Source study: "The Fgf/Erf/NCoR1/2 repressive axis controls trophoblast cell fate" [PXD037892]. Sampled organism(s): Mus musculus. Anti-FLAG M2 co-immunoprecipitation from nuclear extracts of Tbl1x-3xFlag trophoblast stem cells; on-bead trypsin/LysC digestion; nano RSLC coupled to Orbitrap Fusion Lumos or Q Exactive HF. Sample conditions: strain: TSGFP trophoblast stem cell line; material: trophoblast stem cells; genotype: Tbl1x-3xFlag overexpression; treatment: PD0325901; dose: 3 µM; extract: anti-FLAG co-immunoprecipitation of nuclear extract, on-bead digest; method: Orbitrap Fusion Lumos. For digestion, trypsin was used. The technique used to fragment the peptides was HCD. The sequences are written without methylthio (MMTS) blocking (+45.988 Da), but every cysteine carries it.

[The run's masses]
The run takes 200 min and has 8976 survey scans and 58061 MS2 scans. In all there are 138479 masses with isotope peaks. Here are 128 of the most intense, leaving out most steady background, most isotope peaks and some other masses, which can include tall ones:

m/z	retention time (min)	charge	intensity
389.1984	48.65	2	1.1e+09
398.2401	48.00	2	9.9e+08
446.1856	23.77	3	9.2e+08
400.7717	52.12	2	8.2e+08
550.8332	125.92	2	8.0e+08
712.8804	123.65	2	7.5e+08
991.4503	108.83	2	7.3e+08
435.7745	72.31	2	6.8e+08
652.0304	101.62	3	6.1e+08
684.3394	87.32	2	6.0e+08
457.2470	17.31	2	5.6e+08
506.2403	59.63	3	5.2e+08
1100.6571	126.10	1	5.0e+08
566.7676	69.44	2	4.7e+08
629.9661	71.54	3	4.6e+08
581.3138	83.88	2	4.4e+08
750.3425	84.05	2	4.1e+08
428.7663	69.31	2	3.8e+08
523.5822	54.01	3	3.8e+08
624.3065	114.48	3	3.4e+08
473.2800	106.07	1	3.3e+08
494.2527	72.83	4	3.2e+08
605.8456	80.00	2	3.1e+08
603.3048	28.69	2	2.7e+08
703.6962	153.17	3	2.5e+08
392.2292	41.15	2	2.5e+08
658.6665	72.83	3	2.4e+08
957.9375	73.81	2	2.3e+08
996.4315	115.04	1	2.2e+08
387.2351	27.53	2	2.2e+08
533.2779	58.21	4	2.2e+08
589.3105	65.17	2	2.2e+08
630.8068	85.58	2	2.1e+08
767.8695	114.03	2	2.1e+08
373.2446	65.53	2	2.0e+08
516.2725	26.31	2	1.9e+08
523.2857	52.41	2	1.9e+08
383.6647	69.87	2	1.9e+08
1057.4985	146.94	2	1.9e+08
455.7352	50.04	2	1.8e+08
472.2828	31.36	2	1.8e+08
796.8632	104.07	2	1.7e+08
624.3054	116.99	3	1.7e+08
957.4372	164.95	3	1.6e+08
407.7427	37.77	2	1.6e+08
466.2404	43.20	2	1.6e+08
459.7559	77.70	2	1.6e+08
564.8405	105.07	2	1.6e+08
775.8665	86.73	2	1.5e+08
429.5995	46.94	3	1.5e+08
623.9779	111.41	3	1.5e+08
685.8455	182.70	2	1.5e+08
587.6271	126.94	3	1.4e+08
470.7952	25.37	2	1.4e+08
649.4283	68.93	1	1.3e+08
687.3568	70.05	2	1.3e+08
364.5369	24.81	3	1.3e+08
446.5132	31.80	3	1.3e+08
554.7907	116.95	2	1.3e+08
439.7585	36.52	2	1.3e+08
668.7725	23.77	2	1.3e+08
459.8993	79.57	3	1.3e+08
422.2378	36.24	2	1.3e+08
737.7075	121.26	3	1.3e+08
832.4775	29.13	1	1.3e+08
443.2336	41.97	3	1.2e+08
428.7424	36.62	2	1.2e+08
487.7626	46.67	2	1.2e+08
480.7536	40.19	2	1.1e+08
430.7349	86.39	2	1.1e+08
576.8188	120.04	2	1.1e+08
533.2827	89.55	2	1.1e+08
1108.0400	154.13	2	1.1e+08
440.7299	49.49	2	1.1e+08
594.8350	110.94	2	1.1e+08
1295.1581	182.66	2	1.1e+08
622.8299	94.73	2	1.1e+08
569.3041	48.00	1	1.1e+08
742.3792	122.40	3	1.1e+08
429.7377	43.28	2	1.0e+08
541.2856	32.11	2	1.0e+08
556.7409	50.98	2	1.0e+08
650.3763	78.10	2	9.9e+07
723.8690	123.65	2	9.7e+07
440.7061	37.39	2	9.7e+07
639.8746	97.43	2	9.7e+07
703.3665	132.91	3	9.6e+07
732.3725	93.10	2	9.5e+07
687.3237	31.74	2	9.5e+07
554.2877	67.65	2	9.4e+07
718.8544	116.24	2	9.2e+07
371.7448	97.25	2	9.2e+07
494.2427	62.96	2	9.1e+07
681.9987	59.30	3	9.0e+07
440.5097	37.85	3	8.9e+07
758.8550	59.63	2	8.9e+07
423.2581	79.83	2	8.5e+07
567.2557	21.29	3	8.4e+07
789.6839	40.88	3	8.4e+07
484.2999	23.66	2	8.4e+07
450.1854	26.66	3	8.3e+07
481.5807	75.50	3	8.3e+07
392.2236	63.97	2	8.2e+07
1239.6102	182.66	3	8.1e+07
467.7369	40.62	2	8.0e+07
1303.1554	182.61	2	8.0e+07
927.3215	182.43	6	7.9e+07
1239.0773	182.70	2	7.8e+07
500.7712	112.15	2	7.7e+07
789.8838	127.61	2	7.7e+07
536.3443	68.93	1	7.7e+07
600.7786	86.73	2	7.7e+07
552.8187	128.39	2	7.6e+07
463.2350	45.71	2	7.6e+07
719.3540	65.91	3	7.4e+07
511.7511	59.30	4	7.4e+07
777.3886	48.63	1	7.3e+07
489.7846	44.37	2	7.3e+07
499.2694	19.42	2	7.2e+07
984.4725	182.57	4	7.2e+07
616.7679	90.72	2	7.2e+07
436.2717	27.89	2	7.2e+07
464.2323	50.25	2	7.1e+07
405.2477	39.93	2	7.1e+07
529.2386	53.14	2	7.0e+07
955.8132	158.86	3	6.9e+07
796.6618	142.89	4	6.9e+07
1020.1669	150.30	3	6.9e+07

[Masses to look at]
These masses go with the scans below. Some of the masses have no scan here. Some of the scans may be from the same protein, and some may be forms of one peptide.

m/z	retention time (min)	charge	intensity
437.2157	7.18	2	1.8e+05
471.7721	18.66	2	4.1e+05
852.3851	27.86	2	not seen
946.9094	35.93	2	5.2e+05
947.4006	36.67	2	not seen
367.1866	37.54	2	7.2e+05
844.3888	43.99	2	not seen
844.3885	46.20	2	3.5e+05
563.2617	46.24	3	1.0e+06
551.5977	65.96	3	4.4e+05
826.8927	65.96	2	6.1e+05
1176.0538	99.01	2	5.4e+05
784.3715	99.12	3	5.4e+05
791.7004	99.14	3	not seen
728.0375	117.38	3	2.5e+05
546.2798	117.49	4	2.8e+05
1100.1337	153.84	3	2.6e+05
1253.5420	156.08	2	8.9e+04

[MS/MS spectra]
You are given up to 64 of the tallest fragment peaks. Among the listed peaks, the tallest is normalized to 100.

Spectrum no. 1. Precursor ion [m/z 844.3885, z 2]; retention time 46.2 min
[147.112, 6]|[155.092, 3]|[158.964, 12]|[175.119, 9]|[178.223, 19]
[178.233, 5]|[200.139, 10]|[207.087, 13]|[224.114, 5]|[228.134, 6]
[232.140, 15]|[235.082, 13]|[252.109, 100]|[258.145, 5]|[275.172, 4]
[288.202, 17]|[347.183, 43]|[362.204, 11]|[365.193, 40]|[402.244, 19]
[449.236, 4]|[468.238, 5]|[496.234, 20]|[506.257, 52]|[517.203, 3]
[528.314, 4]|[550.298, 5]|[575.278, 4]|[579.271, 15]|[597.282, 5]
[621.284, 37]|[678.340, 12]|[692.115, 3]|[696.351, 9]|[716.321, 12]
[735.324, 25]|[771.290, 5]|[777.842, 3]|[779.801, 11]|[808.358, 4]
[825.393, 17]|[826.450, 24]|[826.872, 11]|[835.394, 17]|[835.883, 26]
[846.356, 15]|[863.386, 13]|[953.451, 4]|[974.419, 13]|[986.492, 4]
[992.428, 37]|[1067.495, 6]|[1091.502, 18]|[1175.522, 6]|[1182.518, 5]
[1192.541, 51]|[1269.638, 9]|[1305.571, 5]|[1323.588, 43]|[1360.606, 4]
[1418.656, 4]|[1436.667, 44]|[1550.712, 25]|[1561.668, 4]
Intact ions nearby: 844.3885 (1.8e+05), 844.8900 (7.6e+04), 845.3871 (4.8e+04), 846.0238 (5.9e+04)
Fragment matches: {"147.112": "y1 +K", "275.172": "y2 +Q", "362.204": "y3 +S", "449.236": "y4 +S", "506.257": "y5 +G", "621.284": "y6 +N[Deamidated]", "735.324": "y7 +N", "863.386": "y8 +Q", "992.428": "y9 +E", "1091.502": "y10 +V", "1192.541": "y11 +T", "1323.588": "y12 +M", "1436.667": "y13 +L", "1550.712": "y14 +N", "252.109": "b2 +HN", "365.193": "b3 +L", "496.234": "b4 +M", "597.282": "b5 +T", "696.351": "b6 +V", "825.393": "b7 +E", "953.451": "b8 +Q", "1067.495": "b9 +N", "1182.518": "b10 +N[Deamidated]", "258.145": "y2-NH3", "846.356": "y8-NH3", "974.419": "y9-H2O", "1175.522": "y11-NH3", "1305.571": "y12-H2O", "1418.656": "y13-H2O", "235.082": "b2-NH3", "347.183": "b3-H2O", "579.271": "b5-H2O", "678.340": "b6-H2O", "808.358": "b7-NH3", "224.114": "a2", "468.238": "a4", "835.883": "precursor-NH3++", "200.139": "int(NL-CO)", "228.134": "int(NL)"}
Peptide candidates:
- HNLMTVEQNN[Deamidated]GSSQK [99%]

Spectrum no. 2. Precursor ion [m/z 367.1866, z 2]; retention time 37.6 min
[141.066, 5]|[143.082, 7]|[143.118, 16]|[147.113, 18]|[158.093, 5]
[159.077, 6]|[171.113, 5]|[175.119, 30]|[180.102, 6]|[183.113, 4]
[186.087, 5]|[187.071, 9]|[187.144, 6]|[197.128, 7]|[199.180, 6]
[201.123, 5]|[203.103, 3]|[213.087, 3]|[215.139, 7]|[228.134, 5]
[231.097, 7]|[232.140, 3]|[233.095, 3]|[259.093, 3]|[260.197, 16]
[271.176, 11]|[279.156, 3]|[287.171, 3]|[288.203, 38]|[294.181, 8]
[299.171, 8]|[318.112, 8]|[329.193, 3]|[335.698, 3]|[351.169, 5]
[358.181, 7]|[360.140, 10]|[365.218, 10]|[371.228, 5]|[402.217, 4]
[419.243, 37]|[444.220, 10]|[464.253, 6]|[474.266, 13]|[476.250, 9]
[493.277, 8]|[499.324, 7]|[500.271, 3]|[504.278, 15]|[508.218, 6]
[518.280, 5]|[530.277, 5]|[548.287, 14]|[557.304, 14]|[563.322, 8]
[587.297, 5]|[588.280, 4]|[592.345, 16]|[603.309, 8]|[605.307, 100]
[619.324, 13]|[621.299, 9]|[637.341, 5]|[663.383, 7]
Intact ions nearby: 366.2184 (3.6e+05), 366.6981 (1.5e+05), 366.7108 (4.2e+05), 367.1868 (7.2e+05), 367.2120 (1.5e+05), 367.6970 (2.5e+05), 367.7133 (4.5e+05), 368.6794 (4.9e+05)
Fragment matches: {"175.119": "y1 +R", "288.203": "y2 +L", "419.243": "y3 +M", "548.287": "y4 +E", "605.307": "y5 +G", "186.087": "b3 +GAG", "271.176": "y2-NH3", "402.217": "y3-NH3", "530.277": "y4-H2O", "587.297": "y5-H2O", "588.280": "y5-NH3", "158.093": "a3", "358.181": "precursor-H2O++", "159.077": "int(GE-CO)", "187.071": "int(GE)", "318.112": "int(GEM)"}
Peptide candidates:
- GAGEMLR [98%]

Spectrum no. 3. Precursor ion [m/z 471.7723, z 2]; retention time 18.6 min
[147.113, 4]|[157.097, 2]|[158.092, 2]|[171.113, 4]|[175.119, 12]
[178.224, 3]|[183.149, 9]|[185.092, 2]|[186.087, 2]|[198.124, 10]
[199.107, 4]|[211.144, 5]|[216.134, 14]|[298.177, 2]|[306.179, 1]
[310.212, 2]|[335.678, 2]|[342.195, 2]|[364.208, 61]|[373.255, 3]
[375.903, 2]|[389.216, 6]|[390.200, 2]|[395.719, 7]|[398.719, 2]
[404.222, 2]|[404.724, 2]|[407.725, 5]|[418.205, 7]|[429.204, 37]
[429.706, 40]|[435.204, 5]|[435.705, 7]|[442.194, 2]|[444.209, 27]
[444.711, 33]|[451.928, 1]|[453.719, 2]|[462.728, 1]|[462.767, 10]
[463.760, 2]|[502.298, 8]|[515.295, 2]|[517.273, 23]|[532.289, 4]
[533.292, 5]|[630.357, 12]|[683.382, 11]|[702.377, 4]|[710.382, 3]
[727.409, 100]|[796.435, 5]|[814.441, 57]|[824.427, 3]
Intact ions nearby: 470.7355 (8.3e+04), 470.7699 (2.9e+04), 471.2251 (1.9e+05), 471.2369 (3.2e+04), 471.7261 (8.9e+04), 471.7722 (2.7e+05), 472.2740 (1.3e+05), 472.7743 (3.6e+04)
Fragment matches: {"175.119": "y1 +R", "418.205": "y3 +NE", "517.273": "y4 +V", "630.357": "y5 +I", "727.409": "y6 +P", "364.208": "y6++", "814.441": "y7 +S", "407.725": "y7++", "216.134": "b2 +KS", "158.092": "y1-NH3", "710.382": "y6-NH3", "796.435": "y7-H2O", "398.719": "y7-H2O++", "198.124": "b2-H2O", "199.107": "b2-NH3", "462.767": "precursor-H2O++", "157.097": "int(SP-CO)", "183.149": "int(PI-CO)", "185.092": "int(SP)", "211.144": "int(PI)", "298.177": "int(SPI)", "310.212": "int(PIV)"}
Peptide candidates:
- KSPIVNER [99%]

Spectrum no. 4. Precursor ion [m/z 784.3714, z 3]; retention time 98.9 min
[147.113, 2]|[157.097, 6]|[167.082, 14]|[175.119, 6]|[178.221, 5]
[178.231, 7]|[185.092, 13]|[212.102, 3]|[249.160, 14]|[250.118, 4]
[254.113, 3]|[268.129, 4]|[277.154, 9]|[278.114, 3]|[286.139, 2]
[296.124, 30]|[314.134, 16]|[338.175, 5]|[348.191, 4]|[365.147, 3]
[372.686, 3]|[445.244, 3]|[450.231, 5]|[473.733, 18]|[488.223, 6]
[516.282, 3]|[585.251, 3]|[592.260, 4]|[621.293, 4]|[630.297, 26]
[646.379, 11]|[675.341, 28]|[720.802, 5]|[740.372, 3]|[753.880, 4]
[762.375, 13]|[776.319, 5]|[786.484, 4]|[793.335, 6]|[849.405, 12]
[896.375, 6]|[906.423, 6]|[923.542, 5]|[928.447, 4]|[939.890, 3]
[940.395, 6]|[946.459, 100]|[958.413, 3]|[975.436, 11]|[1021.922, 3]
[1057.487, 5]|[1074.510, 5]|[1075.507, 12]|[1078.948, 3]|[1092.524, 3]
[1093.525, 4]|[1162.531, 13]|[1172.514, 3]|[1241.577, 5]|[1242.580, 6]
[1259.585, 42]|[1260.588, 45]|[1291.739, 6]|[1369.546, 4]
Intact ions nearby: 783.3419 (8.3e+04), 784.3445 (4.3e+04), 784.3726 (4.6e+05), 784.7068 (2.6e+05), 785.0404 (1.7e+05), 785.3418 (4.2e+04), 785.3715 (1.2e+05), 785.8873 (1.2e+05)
Fragment matches: {"175.119": "y1 +R", "450.231": "y4 +SST", "675.341": "y6 +PQ", "338.175": "y6++", "762.375": "y7 +S", "849.405": "y8 +S", "946.459": "y9 +P", "473.733": "y9++", "1075.507": "y10 +E", "1162.531": "y11 +S", "1259.585": "y12 +P", "630.297": "y12++", "277.154": "b2 +YL", "348.191": "b3 +A", "592.260": "b5 +ED", "793.335": "b7 +SN", "906.423": "b8 +I", "1092.524": "b10 +SV", "372.686": "y7-H2O++", "928.447": "y9-H2O", "1057.487": "y10-H2O", "1241.577": "y12-H2O", "621.293": "y12-H2O++", "975.436": "b9-H2O", "1074.510": "b10-H2O", "249.160": "a2", "157.097": "int(PS-CO)", "167.082": "int(PS-H2O)", "185.092": "int(PS)", "296.124": "int(PSE-H2O)", "314.134": "int(PSE)", "585.251": "int(PSEPSS)", "1093.525": "b10 isotope", "1242.580": "y12-H2O isotope", "1260.588": "y12 isotope"}
Peptide candidates:
- YLAEDSNISVPSEPSSPQSSTR [99%]

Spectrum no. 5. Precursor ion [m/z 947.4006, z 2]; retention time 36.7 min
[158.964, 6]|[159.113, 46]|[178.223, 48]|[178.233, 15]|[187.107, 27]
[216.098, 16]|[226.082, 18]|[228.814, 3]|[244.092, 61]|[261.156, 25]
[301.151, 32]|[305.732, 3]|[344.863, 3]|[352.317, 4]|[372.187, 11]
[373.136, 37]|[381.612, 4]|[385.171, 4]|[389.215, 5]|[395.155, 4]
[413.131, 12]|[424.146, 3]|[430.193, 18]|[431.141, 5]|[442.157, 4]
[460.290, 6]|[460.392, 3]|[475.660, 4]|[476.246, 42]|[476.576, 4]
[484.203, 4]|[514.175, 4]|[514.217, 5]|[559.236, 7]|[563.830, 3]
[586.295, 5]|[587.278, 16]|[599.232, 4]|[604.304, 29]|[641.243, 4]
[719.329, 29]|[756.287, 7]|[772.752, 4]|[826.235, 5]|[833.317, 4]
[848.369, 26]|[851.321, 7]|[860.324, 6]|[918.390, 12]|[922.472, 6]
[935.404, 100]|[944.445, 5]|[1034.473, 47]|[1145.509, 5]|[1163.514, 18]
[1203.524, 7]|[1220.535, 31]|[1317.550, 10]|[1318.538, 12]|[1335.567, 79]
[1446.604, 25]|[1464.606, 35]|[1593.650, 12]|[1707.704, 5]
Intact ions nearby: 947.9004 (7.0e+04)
Fragment matches: {"261.156": "y2 +NK", "389.215": "y3 +Q", "476.246": "y4 +S", "604.304": "y5 +Q", "719.329": "y6 +D", "848.369": "y7 +E", "935.404": "y8 +S", "1034.473": "y9 +V", "1163.514": "y10 +E", "1220.535": "y11 +G", "1335.567": "y12 +N[Deamidated]", "1464.606": "y13 +E", "1593.650": "y14 +E", "1707.704": "y15 +N", "187.107": "b2 +SV", "301.151": "b3 +N", "430.193": "b4 +E", "559.236": "b5 +E", "860.324": "b8 +N[Deamidated]GE", "372.187": "y3-NH3", "586.295": "y5-H2O", "587.278": "y5-NH3", "1145.509": "y10-H2O", "1317.550": "y12-H2O", "1318.538": "y12-NH3", "1446.604": "y13-H2O", "159.113": "a2", "216.098": "int(QS)", "226.082": "int(NE-H2O)", "244.092": "int(NE)", "373.136": "int(NEE)", "431.141": "int(EEN[Deamidated]G)"}
Peptide candidates:
- SVNEEN[Deamidated]GEVSEDQSQNK [99%]

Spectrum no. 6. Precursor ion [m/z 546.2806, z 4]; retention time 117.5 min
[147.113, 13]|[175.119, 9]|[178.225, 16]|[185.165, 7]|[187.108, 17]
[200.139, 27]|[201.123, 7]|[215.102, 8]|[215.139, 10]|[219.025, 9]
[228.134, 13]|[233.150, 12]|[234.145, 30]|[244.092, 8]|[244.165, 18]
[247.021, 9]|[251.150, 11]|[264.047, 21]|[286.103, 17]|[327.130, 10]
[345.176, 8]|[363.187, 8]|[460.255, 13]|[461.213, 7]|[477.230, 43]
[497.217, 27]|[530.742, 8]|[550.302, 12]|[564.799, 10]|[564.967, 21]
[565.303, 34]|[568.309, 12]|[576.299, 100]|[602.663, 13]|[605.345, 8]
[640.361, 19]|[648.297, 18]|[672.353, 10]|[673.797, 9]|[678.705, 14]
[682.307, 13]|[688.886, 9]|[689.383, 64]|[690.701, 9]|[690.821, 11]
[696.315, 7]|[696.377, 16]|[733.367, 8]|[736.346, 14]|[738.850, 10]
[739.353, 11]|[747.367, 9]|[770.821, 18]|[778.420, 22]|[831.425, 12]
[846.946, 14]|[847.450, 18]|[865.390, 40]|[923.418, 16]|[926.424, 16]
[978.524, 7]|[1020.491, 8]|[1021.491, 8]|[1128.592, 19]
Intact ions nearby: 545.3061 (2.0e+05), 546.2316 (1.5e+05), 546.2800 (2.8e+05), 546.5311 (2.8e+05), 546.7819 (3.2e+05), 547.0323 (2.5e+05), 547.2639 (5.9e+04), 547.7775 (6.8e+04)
Fragment matches: {"147.113": "y1 +K", "234.145": "y2 +S", "363.187": "y3 +E", "477.230": "y4 +N", "576.299": "y5 +V", "689.383": "y6 +L", "1128.592": "y10", "564.799": "y10++", "778.420": "y14++", "846.946": "y15++ +H", "564.967": "y15+++", "602.663": "y16+++ +L", "640.361": "y17+++ +I", "264.047": "b2 +CN", "926.424": "b8", "690.821": "b12++", "747.367": "b13++ +I", "345.176": "y3-H2O", "672.353": "y6-NH3", "247.021": "b2-NH3", "682.307": "b12-NH3++", "738.850": "b13-NH3++", "200.139": "int(NI-CO)", "228.134": "int(NI)", "244.092": "int(NE)", "251.150": "int(LH)", "327.130": "int(PDN)", "565.303": "y15+++ isotope", "739.353": "b13-NH3++ isotope", "847.450": "y15++ isotope"}
Peptide candidates:
- CNILHADIKPDNILVNESK [99%]

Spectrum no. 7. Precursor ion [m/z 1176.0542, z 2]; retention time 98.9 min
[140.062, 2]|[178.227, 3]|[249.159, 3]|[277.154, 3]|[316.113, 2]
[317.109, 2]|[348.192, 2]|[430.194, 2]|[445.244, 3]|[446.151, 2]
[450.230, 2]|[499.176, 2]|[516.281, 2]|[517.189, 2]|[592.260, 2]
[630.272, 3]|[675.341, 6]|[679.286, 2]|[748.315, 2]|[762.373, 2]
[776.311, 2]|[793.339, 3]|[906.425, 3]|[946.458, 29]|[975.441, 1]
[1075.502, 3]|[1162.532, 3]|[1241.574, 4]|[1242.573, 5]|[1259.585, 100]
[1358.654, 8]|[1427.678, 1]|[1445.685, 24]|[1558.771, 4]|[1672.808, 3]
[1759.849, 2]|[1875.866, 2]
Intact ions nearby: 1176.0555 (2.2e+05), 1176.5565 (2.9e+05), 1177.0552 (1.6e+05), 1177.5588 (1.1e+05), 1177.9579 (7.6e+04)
The same neutral mass as scan 4, in a different charge state and at about the same time. Recurring here: scan 4's b8, y4, y6, y7, y9, y10, y11 and y12.
Fragment matches: {"450.230": "y4", "675.341": "y6 +PQ", "762.373": "y7 +S", "946.458": "y9 +PS", "1075.502": "y10 +E", "1162.532": "y11 +S", "1259.585": "y12 +P", "1358.654": "y13 +V", "1445.685": "y14 +S", "1558.771": "y15 +I", "1672.808": "y16 +N", "1759.849": "y17 +S", "277.154": "b2 +YL", "348.192": "b3 +A", "592.260": "b5 +ED", "679.286": "b6 +S", "793.339": "b7 +N", "906.425": "b8 +I", "1241.574": "y12-H2O", "1427.678": "y14-H2O", "776.311": "b7-NH3", "975.441": "b9-H2O", "249.159": "a2", "316.113": "int(AED)", "317.109": "int(DSN)", "430.194": "int(DSNI)", "446.151": "int(EDSN)", "1242.573": "y12-H2O isotope"}
Peptide candidates:
- YLAEDSNISVPSEPSSPQSSTR [99%]

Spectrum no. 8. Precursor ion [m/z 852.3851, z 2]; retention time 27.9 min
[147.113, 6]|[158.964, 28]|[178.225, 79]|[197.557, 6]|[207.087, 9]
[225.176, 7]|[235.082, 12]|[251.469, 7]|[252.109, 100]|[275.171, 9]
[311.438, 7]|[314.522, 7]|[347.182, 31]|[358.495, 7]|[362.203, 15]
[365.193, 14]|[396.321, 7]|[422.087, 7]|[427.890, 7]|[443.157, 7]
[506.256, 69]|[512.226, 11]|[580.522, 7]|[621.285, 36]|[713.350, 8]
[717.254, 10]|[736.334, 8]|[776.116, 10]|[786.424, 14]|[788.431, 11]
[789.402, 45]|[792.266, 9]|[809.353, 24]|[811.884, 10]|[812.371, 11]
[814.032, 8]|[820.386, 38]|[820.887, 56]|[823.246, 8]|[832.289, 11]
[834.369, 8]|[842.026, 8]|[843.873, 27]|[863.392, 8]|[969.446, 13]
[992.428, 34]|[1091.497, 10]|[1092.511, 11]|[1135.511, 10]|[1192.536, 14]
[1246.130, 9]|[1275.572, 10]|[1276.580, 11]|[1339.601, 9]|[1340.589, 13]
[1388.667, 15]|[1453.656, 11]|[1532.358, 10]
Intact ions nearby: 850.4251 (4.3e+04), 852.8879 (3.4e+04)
Against scan 1, this peptide measures about 15.99 Da heavier. The peaks in common include that scan's y2, y3, y5, y6, y8, y9, y10 and y11. Shifted by that mass: scan 1's b4 to 512.226, b8 to 969.446.
Fragment matches: {"147.113": "y1 +K", "275.171": "y2 +Q", "362.203": "y3 +S", "506.256": "y5 +GS", "621.285": "y6 +N[Deamidated]", "863.392": "y8 +QN", "992.428": "y9 +E", "1091.497": "y10 +V", "1192.536": "y11 +T", "252.109": "b2 +HN", "365.193": "b3 +L", "512.226": "b4 +M[Oxidation]", "969.446": "b8", "1388.667": "y13-CH4SO", "235.082": "b2-NH3", "347.182": "b3-H2O", "820.386": "precursor-CH4SO++", "843.873": "precursor-NH3++", "820.887": "precursor-CH4SO++ isotope"}
Peptide candidates:
- HNLM[Oxidation]TVEQNN[Deamidated]GSSQK [98%]

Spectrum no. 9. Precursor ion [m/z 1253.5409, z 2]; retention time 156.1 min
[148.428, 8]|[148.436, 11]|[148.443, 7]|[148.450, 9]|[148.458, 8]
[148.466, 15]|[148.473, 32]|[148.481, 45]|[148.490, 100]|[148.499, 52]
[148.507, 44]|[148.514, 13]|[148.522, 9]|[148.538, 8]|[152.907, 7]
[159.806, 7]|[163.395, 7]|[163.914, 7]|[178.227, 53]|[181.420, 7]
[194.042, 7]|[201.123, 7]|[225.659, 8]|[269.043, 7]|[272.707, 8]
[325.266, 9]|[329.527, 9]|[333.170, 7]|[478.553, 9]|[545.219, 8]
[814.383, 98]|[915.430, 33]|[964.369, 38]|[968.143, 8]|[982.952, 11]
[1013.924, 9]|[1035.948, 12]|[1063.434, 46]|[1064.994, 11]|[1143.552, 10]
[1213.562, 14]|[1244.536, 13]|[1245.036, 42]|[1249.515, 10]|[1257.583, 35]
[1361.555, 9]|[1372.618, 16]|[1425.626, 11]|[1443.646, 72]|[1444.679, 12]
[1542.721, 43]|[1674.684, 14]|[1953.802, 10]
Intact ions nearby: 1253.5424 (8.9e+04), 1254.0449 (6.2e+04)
Fragment matches: {"814.383": "y6", "915.430": "y7 +T", "1143.552": "y9 +DI", "1257.583": "y10 +N", "1372.618": "y11 +D", "1443.646": "y12 +A", "1542.721": "y13 +V", "1064.994": "y19++", "964.369": "b9", "1063.434": "b10 +V", "1249.515": "b12 +AD", "1425.626": "y12-H2O", "982.952": "y18-NH3++", "1674.684": "b16-H2O", "1244.536": "precursor-H2O++", "1245.036": "precursor-NH3++"}
Peptide candidates:
- LCDFGSASHVADNDITPY[Phospho]LVSR [90%]

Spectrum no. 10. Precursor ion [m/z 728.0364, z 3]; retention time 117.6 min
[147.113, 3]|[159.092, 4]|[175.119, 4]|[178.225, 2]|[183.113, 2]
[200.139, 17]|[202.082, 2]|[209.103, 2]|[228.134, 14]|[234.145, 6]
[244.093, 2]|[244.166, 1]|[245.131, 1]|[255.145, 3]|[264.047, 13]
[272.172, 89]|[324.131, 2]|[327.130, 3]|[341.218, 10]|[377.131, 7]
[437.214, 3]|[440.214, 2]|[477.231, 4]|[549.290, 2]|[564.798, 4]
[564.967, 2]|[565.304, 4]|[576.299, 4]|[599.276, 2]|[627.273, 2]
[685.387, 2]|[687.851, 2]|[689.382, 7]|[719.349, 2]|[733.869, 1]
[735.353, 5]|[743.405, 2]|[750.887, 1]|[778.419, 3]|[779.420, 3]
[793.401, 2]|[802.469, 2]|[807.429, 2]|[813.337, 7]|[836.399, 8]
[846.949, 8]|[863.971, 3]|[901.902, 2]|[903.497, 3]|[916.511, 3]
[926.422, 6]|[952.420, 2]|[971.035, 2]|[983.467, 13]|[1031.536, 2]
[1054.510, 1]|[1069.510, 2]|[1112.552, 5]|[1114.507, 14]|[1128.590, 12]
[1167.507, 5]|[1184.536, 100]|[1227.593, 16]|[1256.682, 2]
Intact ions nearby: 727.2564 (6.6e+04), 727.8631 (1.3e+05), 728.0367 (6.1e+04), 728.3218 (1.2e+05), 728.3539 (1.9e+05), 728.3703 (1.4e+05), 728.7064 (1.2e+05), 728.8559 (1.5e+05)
The same neutral mass as scan 6, at another charge and at about the same time. Shared peaks include scan 6's y2, y4, y5, y6, y10, y10++, y14++ and y15++.
Fragment matches: {"147.113": "y1 +K", "234.145": "y2 +S", "477.231": "y4 +NE", "576.299": "y5 +V", "689.382": "y6 +L", "802.469": "y7 +I", "916.511": "y8 +N", "1031.536": "y9 +D", "1128.590": "y10 +P", "564.798": "y10++", "1256.682": "y11 +K", "685.387": "y12++ +I", "778.419": "y14++ +AD", "846.949": "y15++ +H", "903.497": "y16++ +L", "264.047": "b2 +CN", "377.131": "b3 +I", "627.273": "b5 +LH", "813.337": "b7 +AD", "926.422": "b8 +I", "1054.510": "b9 +K", "599.276": "a5", "324.131": "int(HAD)", "327.130": "int(PDN)", "437.214": "int(LHAD)", "440.214": "int(PDNI)", "565.304": "y10++ isotope"}
Peptide candidates:
- CNILHADIKPDNILVNESK [99%]
Likely co-fragmented peptide: NILMFTGETEATK, 2+, precursor 727.86. Ions: b2 228.134, b3 341.218, y5 549.290, y7 735.353, y8 836.399, y9 983.467, y10 1114.507, y11 1227.593

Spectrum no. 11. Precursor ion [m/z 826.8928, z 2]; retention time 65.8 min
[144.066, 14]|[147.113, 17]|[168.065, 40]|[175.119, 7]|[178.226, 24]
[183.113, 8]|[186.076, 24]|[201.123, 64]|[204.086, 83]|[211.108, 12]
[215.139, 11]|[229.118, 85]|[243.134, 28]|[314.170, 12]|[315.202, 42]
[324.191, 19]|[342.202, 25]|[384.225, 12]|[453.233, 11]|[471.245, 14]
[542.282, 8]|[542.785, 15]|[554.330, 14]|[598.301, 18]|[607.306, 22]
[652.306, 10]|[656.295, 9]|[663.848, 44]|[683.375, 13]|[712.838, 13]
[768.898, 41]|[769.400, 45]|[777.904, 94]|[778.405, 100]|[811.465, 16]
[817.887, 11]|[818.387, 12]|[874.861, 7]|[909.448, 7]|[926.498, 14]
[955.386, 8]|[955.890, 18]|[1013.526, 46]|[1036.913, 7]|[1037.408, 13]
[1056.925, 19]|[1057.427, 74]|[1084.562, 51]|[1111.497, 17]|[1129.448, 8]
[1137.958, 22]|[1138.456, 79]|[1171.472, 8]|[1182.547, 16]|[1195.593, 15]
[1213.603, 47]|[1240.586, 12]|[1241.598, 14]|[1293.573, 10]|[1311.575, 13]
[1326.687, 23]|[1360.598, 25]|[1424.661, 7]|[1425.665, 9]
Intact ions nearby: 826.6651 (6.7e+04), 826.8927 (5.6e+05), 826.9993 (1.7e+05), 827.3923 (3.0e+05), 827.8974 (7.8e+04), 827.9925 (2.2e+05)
Fragment matches: {"147.113": "y1 +K", "315.202": "y3 +PA", "652.306": "y6 +GLS[Phospho]", "909.448": "y8 +KE", "1111.497": "y10 +SD", "1182.547": "y11 +A", "1311.575": "y12 +E", "656.295": "y12++", "1424.661": "y13 +I", "712.838": "y13++", "229.118": "b2 +EV", "342.202": "b3 +I", "471.245": "b4 +E", "542.282": "b5 +A", "384.225": "y4-H3PO4", "554.330": "y6-H3PO4", "683.375": "y7-H3PO4", "811.465": "y8-H3PO4", "926.498": "y9-H3PO4", "1013.526": "y10-H3PO4", "1084.562": "y11-H3PO4", "542.785": "y11-H3PO4++", "1213.603": "y12-H3PO4", "1293.573": "y12-H2O", "607.306": "y12-H3PO4++", "1326.687": "y13-H3PO4", "663.848": "y13-H3PO4++", "211.108": "b2-H2O", "324.191": "b3-H2O", "453.233": "b4-H2O", "201.123": "a2", "777.904": "precursor-H3PO4++", "817.887": "precursor-H2O++", "818.387": "precursor-NH3++", "215.139": "int(IE-CO)", "243.134": "int(IE)", "314.170": "int(IEA)", "778.405": "precursor-H3PO4++ isotope", "1425.665": "y13 isotope"}
Peptide candidates:
- EVIEASDKEGLS[Phospho]PAK [98%]

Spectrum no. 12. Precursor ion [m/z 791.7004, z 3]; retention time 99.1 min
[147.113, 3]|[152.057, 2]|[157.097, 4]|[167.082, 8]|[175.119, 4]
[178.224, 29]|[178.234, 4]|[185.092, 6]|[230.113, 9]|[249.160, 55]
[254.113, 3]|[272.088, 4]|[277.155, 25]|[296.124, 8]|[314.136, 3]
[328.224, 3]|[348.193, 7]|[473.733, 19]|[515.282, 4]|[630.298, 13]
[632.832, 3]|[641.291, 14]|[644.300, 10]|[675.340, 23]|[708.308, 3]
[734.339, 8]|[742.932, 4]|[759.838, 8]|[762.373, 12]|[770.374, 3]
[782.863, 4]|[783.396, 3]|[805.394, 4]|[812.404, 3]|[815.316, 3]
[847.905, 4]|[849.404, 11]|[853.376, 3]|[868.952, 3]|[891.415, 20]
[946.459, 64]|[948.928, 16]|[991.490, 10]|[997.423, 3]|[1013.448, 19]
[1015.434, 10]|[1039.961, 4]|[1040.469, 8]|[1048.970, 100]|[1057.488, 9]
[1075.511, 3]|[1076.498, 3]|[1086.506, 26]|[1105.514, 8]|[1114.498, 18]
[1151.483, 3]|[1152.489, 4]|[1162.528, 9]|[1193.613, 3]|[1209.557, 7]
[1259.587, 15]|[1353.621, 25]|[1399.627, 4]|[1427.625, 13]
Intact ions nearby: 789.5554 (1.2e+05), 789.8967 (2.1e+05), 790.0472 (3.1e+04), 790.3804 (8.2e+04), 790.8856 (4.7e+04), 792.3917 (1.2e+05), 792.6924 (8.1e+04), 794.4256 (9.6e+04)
Fragment matches: none
Peptide candidates: not identified

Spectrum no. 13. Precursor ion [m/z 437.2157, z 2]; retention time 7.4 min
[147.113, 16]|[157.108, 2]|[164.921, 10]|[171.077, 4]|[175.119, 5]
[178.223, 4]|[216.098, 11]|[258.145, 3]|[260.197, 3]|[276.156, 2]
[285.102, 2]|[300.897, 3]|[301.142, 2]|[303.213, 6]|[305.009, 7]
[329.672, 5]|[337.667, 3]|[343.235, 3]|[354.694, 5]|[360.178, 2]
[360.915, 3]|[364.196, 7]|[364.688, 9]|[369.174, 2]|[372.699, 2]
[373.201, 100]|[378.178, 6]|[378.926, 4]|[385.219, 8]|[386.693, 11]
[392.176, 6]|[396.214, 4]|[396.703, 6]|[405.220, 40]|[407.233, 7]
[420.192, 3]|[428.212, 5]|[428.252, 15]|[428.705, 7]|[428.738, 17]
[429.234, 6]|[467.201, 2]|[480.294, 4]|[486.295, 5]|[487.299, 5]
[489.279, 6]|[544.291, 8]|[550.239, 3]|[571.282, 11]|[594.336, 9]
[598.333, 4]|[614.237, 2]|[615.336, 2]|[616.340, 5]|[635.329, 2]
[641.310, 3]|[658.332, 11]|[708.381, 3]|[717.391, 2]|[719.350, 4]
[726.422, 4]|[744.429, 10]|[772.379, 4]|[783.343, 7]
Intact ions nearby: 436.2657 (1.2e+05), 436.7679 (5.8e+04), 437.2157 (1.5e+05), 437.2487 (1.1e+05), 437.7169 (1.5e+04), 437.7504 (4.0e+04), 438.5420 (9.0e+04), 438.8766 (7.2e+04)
Fragment matches: {"147.113": "y1 +K", "260.197": "y2 +L", "407.233": "y3 +M[Oxidation]", "544.291": "y4 +H", "658.332": "y5 +N", "329.672": "y5++", "772.379": "y6 +N", "386.693": "y6++", "216.098": "b2 +TN", "467.201": "b4 +NH", "614.237": "b5 +M[Oxidation]", "343.235": "y3-CH4SO", "480.294": "y4-CH4SO", "594.336": "y5-CH4SO", "641.310": "y5-NH3", "708.381": "y6-CH4SO", "354.694": "y6-CH4SO++", "378.178": "y6-NH3++", "550.239": "b5-CH4SO", "405.220": "precursor-CH4SO++", "428.212": "precursor-H2O++", "428.705": "precursor-NH3++"}
Peptide candidates:
- TNNHM[Oxidation]LK [99%]

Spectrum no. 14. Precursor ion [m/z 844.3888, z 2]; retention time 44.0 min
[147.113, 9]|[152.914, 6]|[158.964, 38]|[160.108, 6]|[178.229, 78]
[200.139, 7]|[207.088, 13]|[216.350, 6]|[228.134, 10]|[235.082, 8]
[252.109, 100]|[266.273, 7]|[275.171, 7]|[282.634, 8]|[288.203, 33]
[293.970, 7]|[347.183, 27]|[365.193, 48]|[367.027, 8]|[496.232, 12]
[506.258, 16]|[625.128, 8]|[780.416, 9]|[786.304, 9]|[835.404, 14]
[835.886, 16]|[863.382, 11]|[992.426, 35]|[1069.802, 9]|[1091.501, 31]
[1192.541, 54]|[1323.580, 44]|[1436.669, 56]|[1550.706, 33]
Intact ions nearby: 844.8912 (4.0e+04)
Same precursor as scan 1, but 2 min earlier. The peaks in common include scan 1's y5, y8, y9, y10, y11, y12, y13 and y14.
Fragment matches: {"147.113": "y1 +K", "275.171": "y2 +Q", "506.258": "y5 +GSS", "863.382": "y8 +QNN[Deamidated]", "992.426": "y9 +E", "1091.501": "y10 +V", "1192.541": "y11 +T", "1323.580": "y12 +M", "1436.669": "y13 +L", "1550.706": "y14 +N", "252.109": "b2 +HN", "365.193": "b3 +L", "496.232": "b4 +M", "235.082": "b2-NH3", "347.183": "b3-H2O", "200.139": "int(NL-CO)", "228.134": "int(NL)"}
Peptide candidates:
- HNLMTVEQNN[Deamidated]GSSQK [90%]
- HNLMTVEQN[Deamidated]NGSSQK [5%]

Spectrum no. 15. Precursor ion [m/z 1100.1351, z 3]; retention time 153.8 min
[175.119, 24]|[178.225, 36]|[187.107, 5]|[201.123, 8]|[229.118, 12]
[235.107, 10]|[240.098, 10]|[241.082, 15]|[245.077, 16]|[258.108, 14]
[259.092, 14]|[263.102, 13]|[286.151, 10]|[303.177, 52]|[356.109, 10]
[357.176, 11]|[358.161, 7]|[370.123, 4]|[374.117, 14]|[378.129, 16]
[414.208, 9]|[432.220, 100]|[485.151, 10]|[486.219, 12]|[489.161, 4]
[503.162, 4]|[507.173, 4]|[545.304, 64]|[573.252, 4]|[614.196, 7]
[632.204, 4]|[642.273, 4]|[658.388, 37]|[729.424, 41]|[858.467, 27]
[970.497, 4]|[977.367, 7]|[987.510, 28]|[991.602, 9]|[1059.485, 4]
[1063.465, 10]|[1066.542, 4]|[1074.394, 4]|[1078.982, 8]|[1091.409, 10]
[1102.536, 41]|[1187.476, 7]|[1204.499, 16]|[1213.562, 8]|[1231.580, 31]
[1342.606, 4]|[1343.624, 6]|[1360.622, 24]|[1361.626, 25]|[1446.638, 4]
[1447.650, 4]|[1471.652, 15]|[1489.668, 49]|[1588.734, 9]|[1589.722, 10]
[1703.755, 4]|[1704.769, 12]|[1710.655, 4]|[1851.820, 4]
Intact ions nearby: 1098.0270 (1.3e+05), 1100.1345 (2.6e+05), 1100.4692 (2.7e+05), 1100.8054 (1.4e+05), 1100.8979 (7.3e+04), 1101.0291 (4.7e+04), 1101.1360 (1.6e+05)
Fragment matches: {"175.119": "y1 +R", "303.177": "y2 +Q", "432.220": "y3 +E", "545.304": "y4 +I", "658.388": "y5 +L", "729.424": "y6 +A", "858.467": "y7 +E", "987.510": "y8 +E", "1102.536": "y9 +D", "1231.580": "y10 +E", "1360.622": "y11 +E", "1489.668": "y12 +E", "1588.734": "y13 +V", "1703.755": "y14 +D", "229.118": "b2 +VE", "357.176": "b3 +Q", "486.219": "b4 +E", "573.252": "b5 +S", "977.367": "b9", "1091.409": "b10 +N", "1204.499": "b11 +L", "1710.655": "b15", "286.151": "y2-NH3", "414.208": "y3-H2O", "1213.562": "y10-H2O", "1342.606": "y11-H2O", "1471.652": "y12-H2O", "642.273": "b6-H2O", "1074.394": "b10-NH3", "1187.476": "b11-NH3", "201.123": "a2", "235.107": "int(DF-CO)", "240.098": "int(EQ-H2O)", "241.082": "int(EE-H2O)", "245.077": "int(ED)", "258.108": "int(EQ)", "259.092": "int(EE)", "263.102": "int(DF)", "356.109": "int(EED-H2O)", "358.161": "int(LED)", "374.117": "int(EED)", "378.129": "int(DFD)", "503.162": "int(EEED)", "507.173": "int(EDFD)", "1361.626": "y11 isotope"}
Peptide candidates:
- VEQESSSDDNLEDFDVEEEDEEALIEQR [99%]

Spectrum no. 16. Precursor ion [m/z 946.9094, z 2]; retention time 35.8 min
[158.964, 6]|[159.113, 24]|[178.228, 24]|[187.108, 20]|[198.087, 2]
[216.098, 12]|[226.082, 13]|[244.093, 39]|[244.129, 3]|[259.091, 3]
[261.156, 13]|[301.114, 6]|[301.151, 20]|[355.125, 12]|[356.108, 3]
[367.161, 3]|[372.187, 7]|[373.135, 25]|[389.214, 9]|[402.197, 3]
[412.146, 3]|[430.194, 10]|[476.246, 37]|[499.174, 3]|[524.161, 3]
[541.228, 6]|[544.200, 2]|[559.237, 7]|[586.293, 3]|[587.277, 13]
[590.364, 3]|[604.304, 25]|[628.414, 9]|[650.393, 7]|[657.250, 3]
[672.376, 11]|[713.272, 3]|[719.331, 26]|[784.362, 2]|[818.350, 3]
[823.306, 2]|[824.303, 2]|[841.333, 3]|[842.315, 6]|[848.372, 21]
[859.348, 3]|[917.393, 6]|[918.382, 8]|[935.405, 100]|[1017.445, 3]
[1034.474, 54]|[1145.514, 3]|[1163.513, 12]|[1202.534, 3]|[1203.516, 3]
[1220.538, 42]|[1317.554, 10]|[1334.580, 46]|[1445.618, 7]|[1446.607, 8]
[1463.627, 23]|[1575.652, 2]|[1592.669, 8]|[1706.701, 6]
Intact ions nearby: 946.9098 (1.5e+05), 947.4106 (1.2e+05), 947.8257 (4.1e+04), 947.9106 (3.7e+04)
Relative to scan 5, this peptide measures about 0.98 Da lighter. The peaks in common include that scan's y4, y5, y6, y7, y8, y9, y10 and y11. Moved by the same mass: that scan's b8 to 859.348, y12 to 1334.580, y13 to 1463.627, y14 to 1592.669, y15 to 1706.701.
Fragment matches: {"261.156": "y2 +NK", "389.214": "y3 +Q", "476.246": "y4 +S", "604.304": "y5 +Q", "719.331": "y6 +D", "848.372": "y7 +E", "935.405": "y8 +S", "1034.474": "y9 +V", "1163.513": "y10 +E", "1220.538": "y11 +G", "1334.580": "y12 +N", "1463.627": "y13 +E", "1592.669": "y14 +E", "1706.701": "y15 +N", "187.108": "b2 +SV", "301.151": "b3 +N", "430.194": "b4 +E", "559.237": "b5 +E", "859.348": "b8 +NGE", "244.129": "y2-NH3", "372.187": "y3-NH3", "586.293": "y5-H2O", "587.277": "y5-NH3", "917.393": "y8-H2O", "918.382": "y8-NH3", "1017.445": "y9-NH3", "1145.514": "y10-H2O", "1202.534": "y11-H2O", "1203.516": "y11-NH3", "1317.554": "y12-NH3", "1445.618": "y13-H2O", "1446.607": "y13-NH3", "1575.652": "y14-NH3", "541.228": "b5-H2O", "713.272": "b7-NH3", "841.333": "b8-H2O", "842.315": "b8-NH3", "159.113": "a2", "402.197": "a4", "198.087": "int(QS-H2O)", "216.098": "int(QS)", "226.082": "int(NE-H2O)", "244.093": "int(NE)", "259.091": "int(EE)", "301.114": "int(ENG)", "355.125": "int(NEE-H2O)", "373.135": "int(NEE)"}
Peptide candidates:
- SVNEENGEVSEDQSQNK [99%]

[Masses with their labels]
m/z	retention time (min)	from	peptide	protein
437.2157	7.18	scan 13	TNNHM[Oxidation]LK	Prp4k
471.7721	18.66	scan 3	KSPIVNER	Prp4k
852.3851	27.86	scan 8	HNLM[Oxidation]TVEQNN[Deamidated]GSSQK	Prp4k
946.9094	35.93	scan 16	SVNEENGEVSEDQSQNK	Prp4k
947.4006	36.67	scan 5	SVNEEN[Deamidated]GEVSEDQSQNK	Prp4k
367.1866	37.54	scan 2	GAGEMLR	Prp4k
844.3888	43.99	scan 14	HNLMTVEQNN[Deamidated]GSSQK (site uncertain)	Prp4k
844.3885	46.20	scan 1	HNLMTVEQNN[Deamidated]GSSQK	Prp4k
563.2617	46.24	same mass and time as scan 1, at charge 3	HNLMTVEQNN[Deamidated]GSSQK	Prp4k
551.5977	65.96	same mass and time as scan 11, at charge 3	EVIEASDKEGLS[Phospho]PAK	Prp4k
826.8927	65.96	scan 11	EVIEASDKEGLS[Phospho]PAK	Prp4k
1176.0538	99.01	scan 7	YLAEDSNISVPSEPSSPQSSTR	Prp4k
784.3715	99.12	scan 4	YLAEDSNISVPSEPSSPQSSTR	Prp4k
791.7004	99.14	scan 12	unknown	-
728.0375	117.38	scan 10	CNILHADIKPDNILVNESK	Prp4k
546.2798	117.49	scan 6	CNILHADIKPDNILVNESK	Prp4k
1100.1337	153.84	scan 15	VEQESSSDDNLEDFDVEEEDEEALIEQR	Prp4k
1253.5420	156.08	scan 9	LCDFGSASHVADNDITPY[Phospho]LVSR	Prp4k

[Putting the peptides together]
- Scans 1, 2, 3, 4, 5, 6, 7, 8, 9, 10, 11, 13, 14, 15 and 16: 10 peptides of Serine/threonine-protein kinase PRP4 homolog (Prp4k, Q61136). These scans cover residues 24-40, 83-97, 204-210, 277-284, 514-541, 554-575, 611-625, 809-827, 832-853 and 893-899 of its 1007 residues.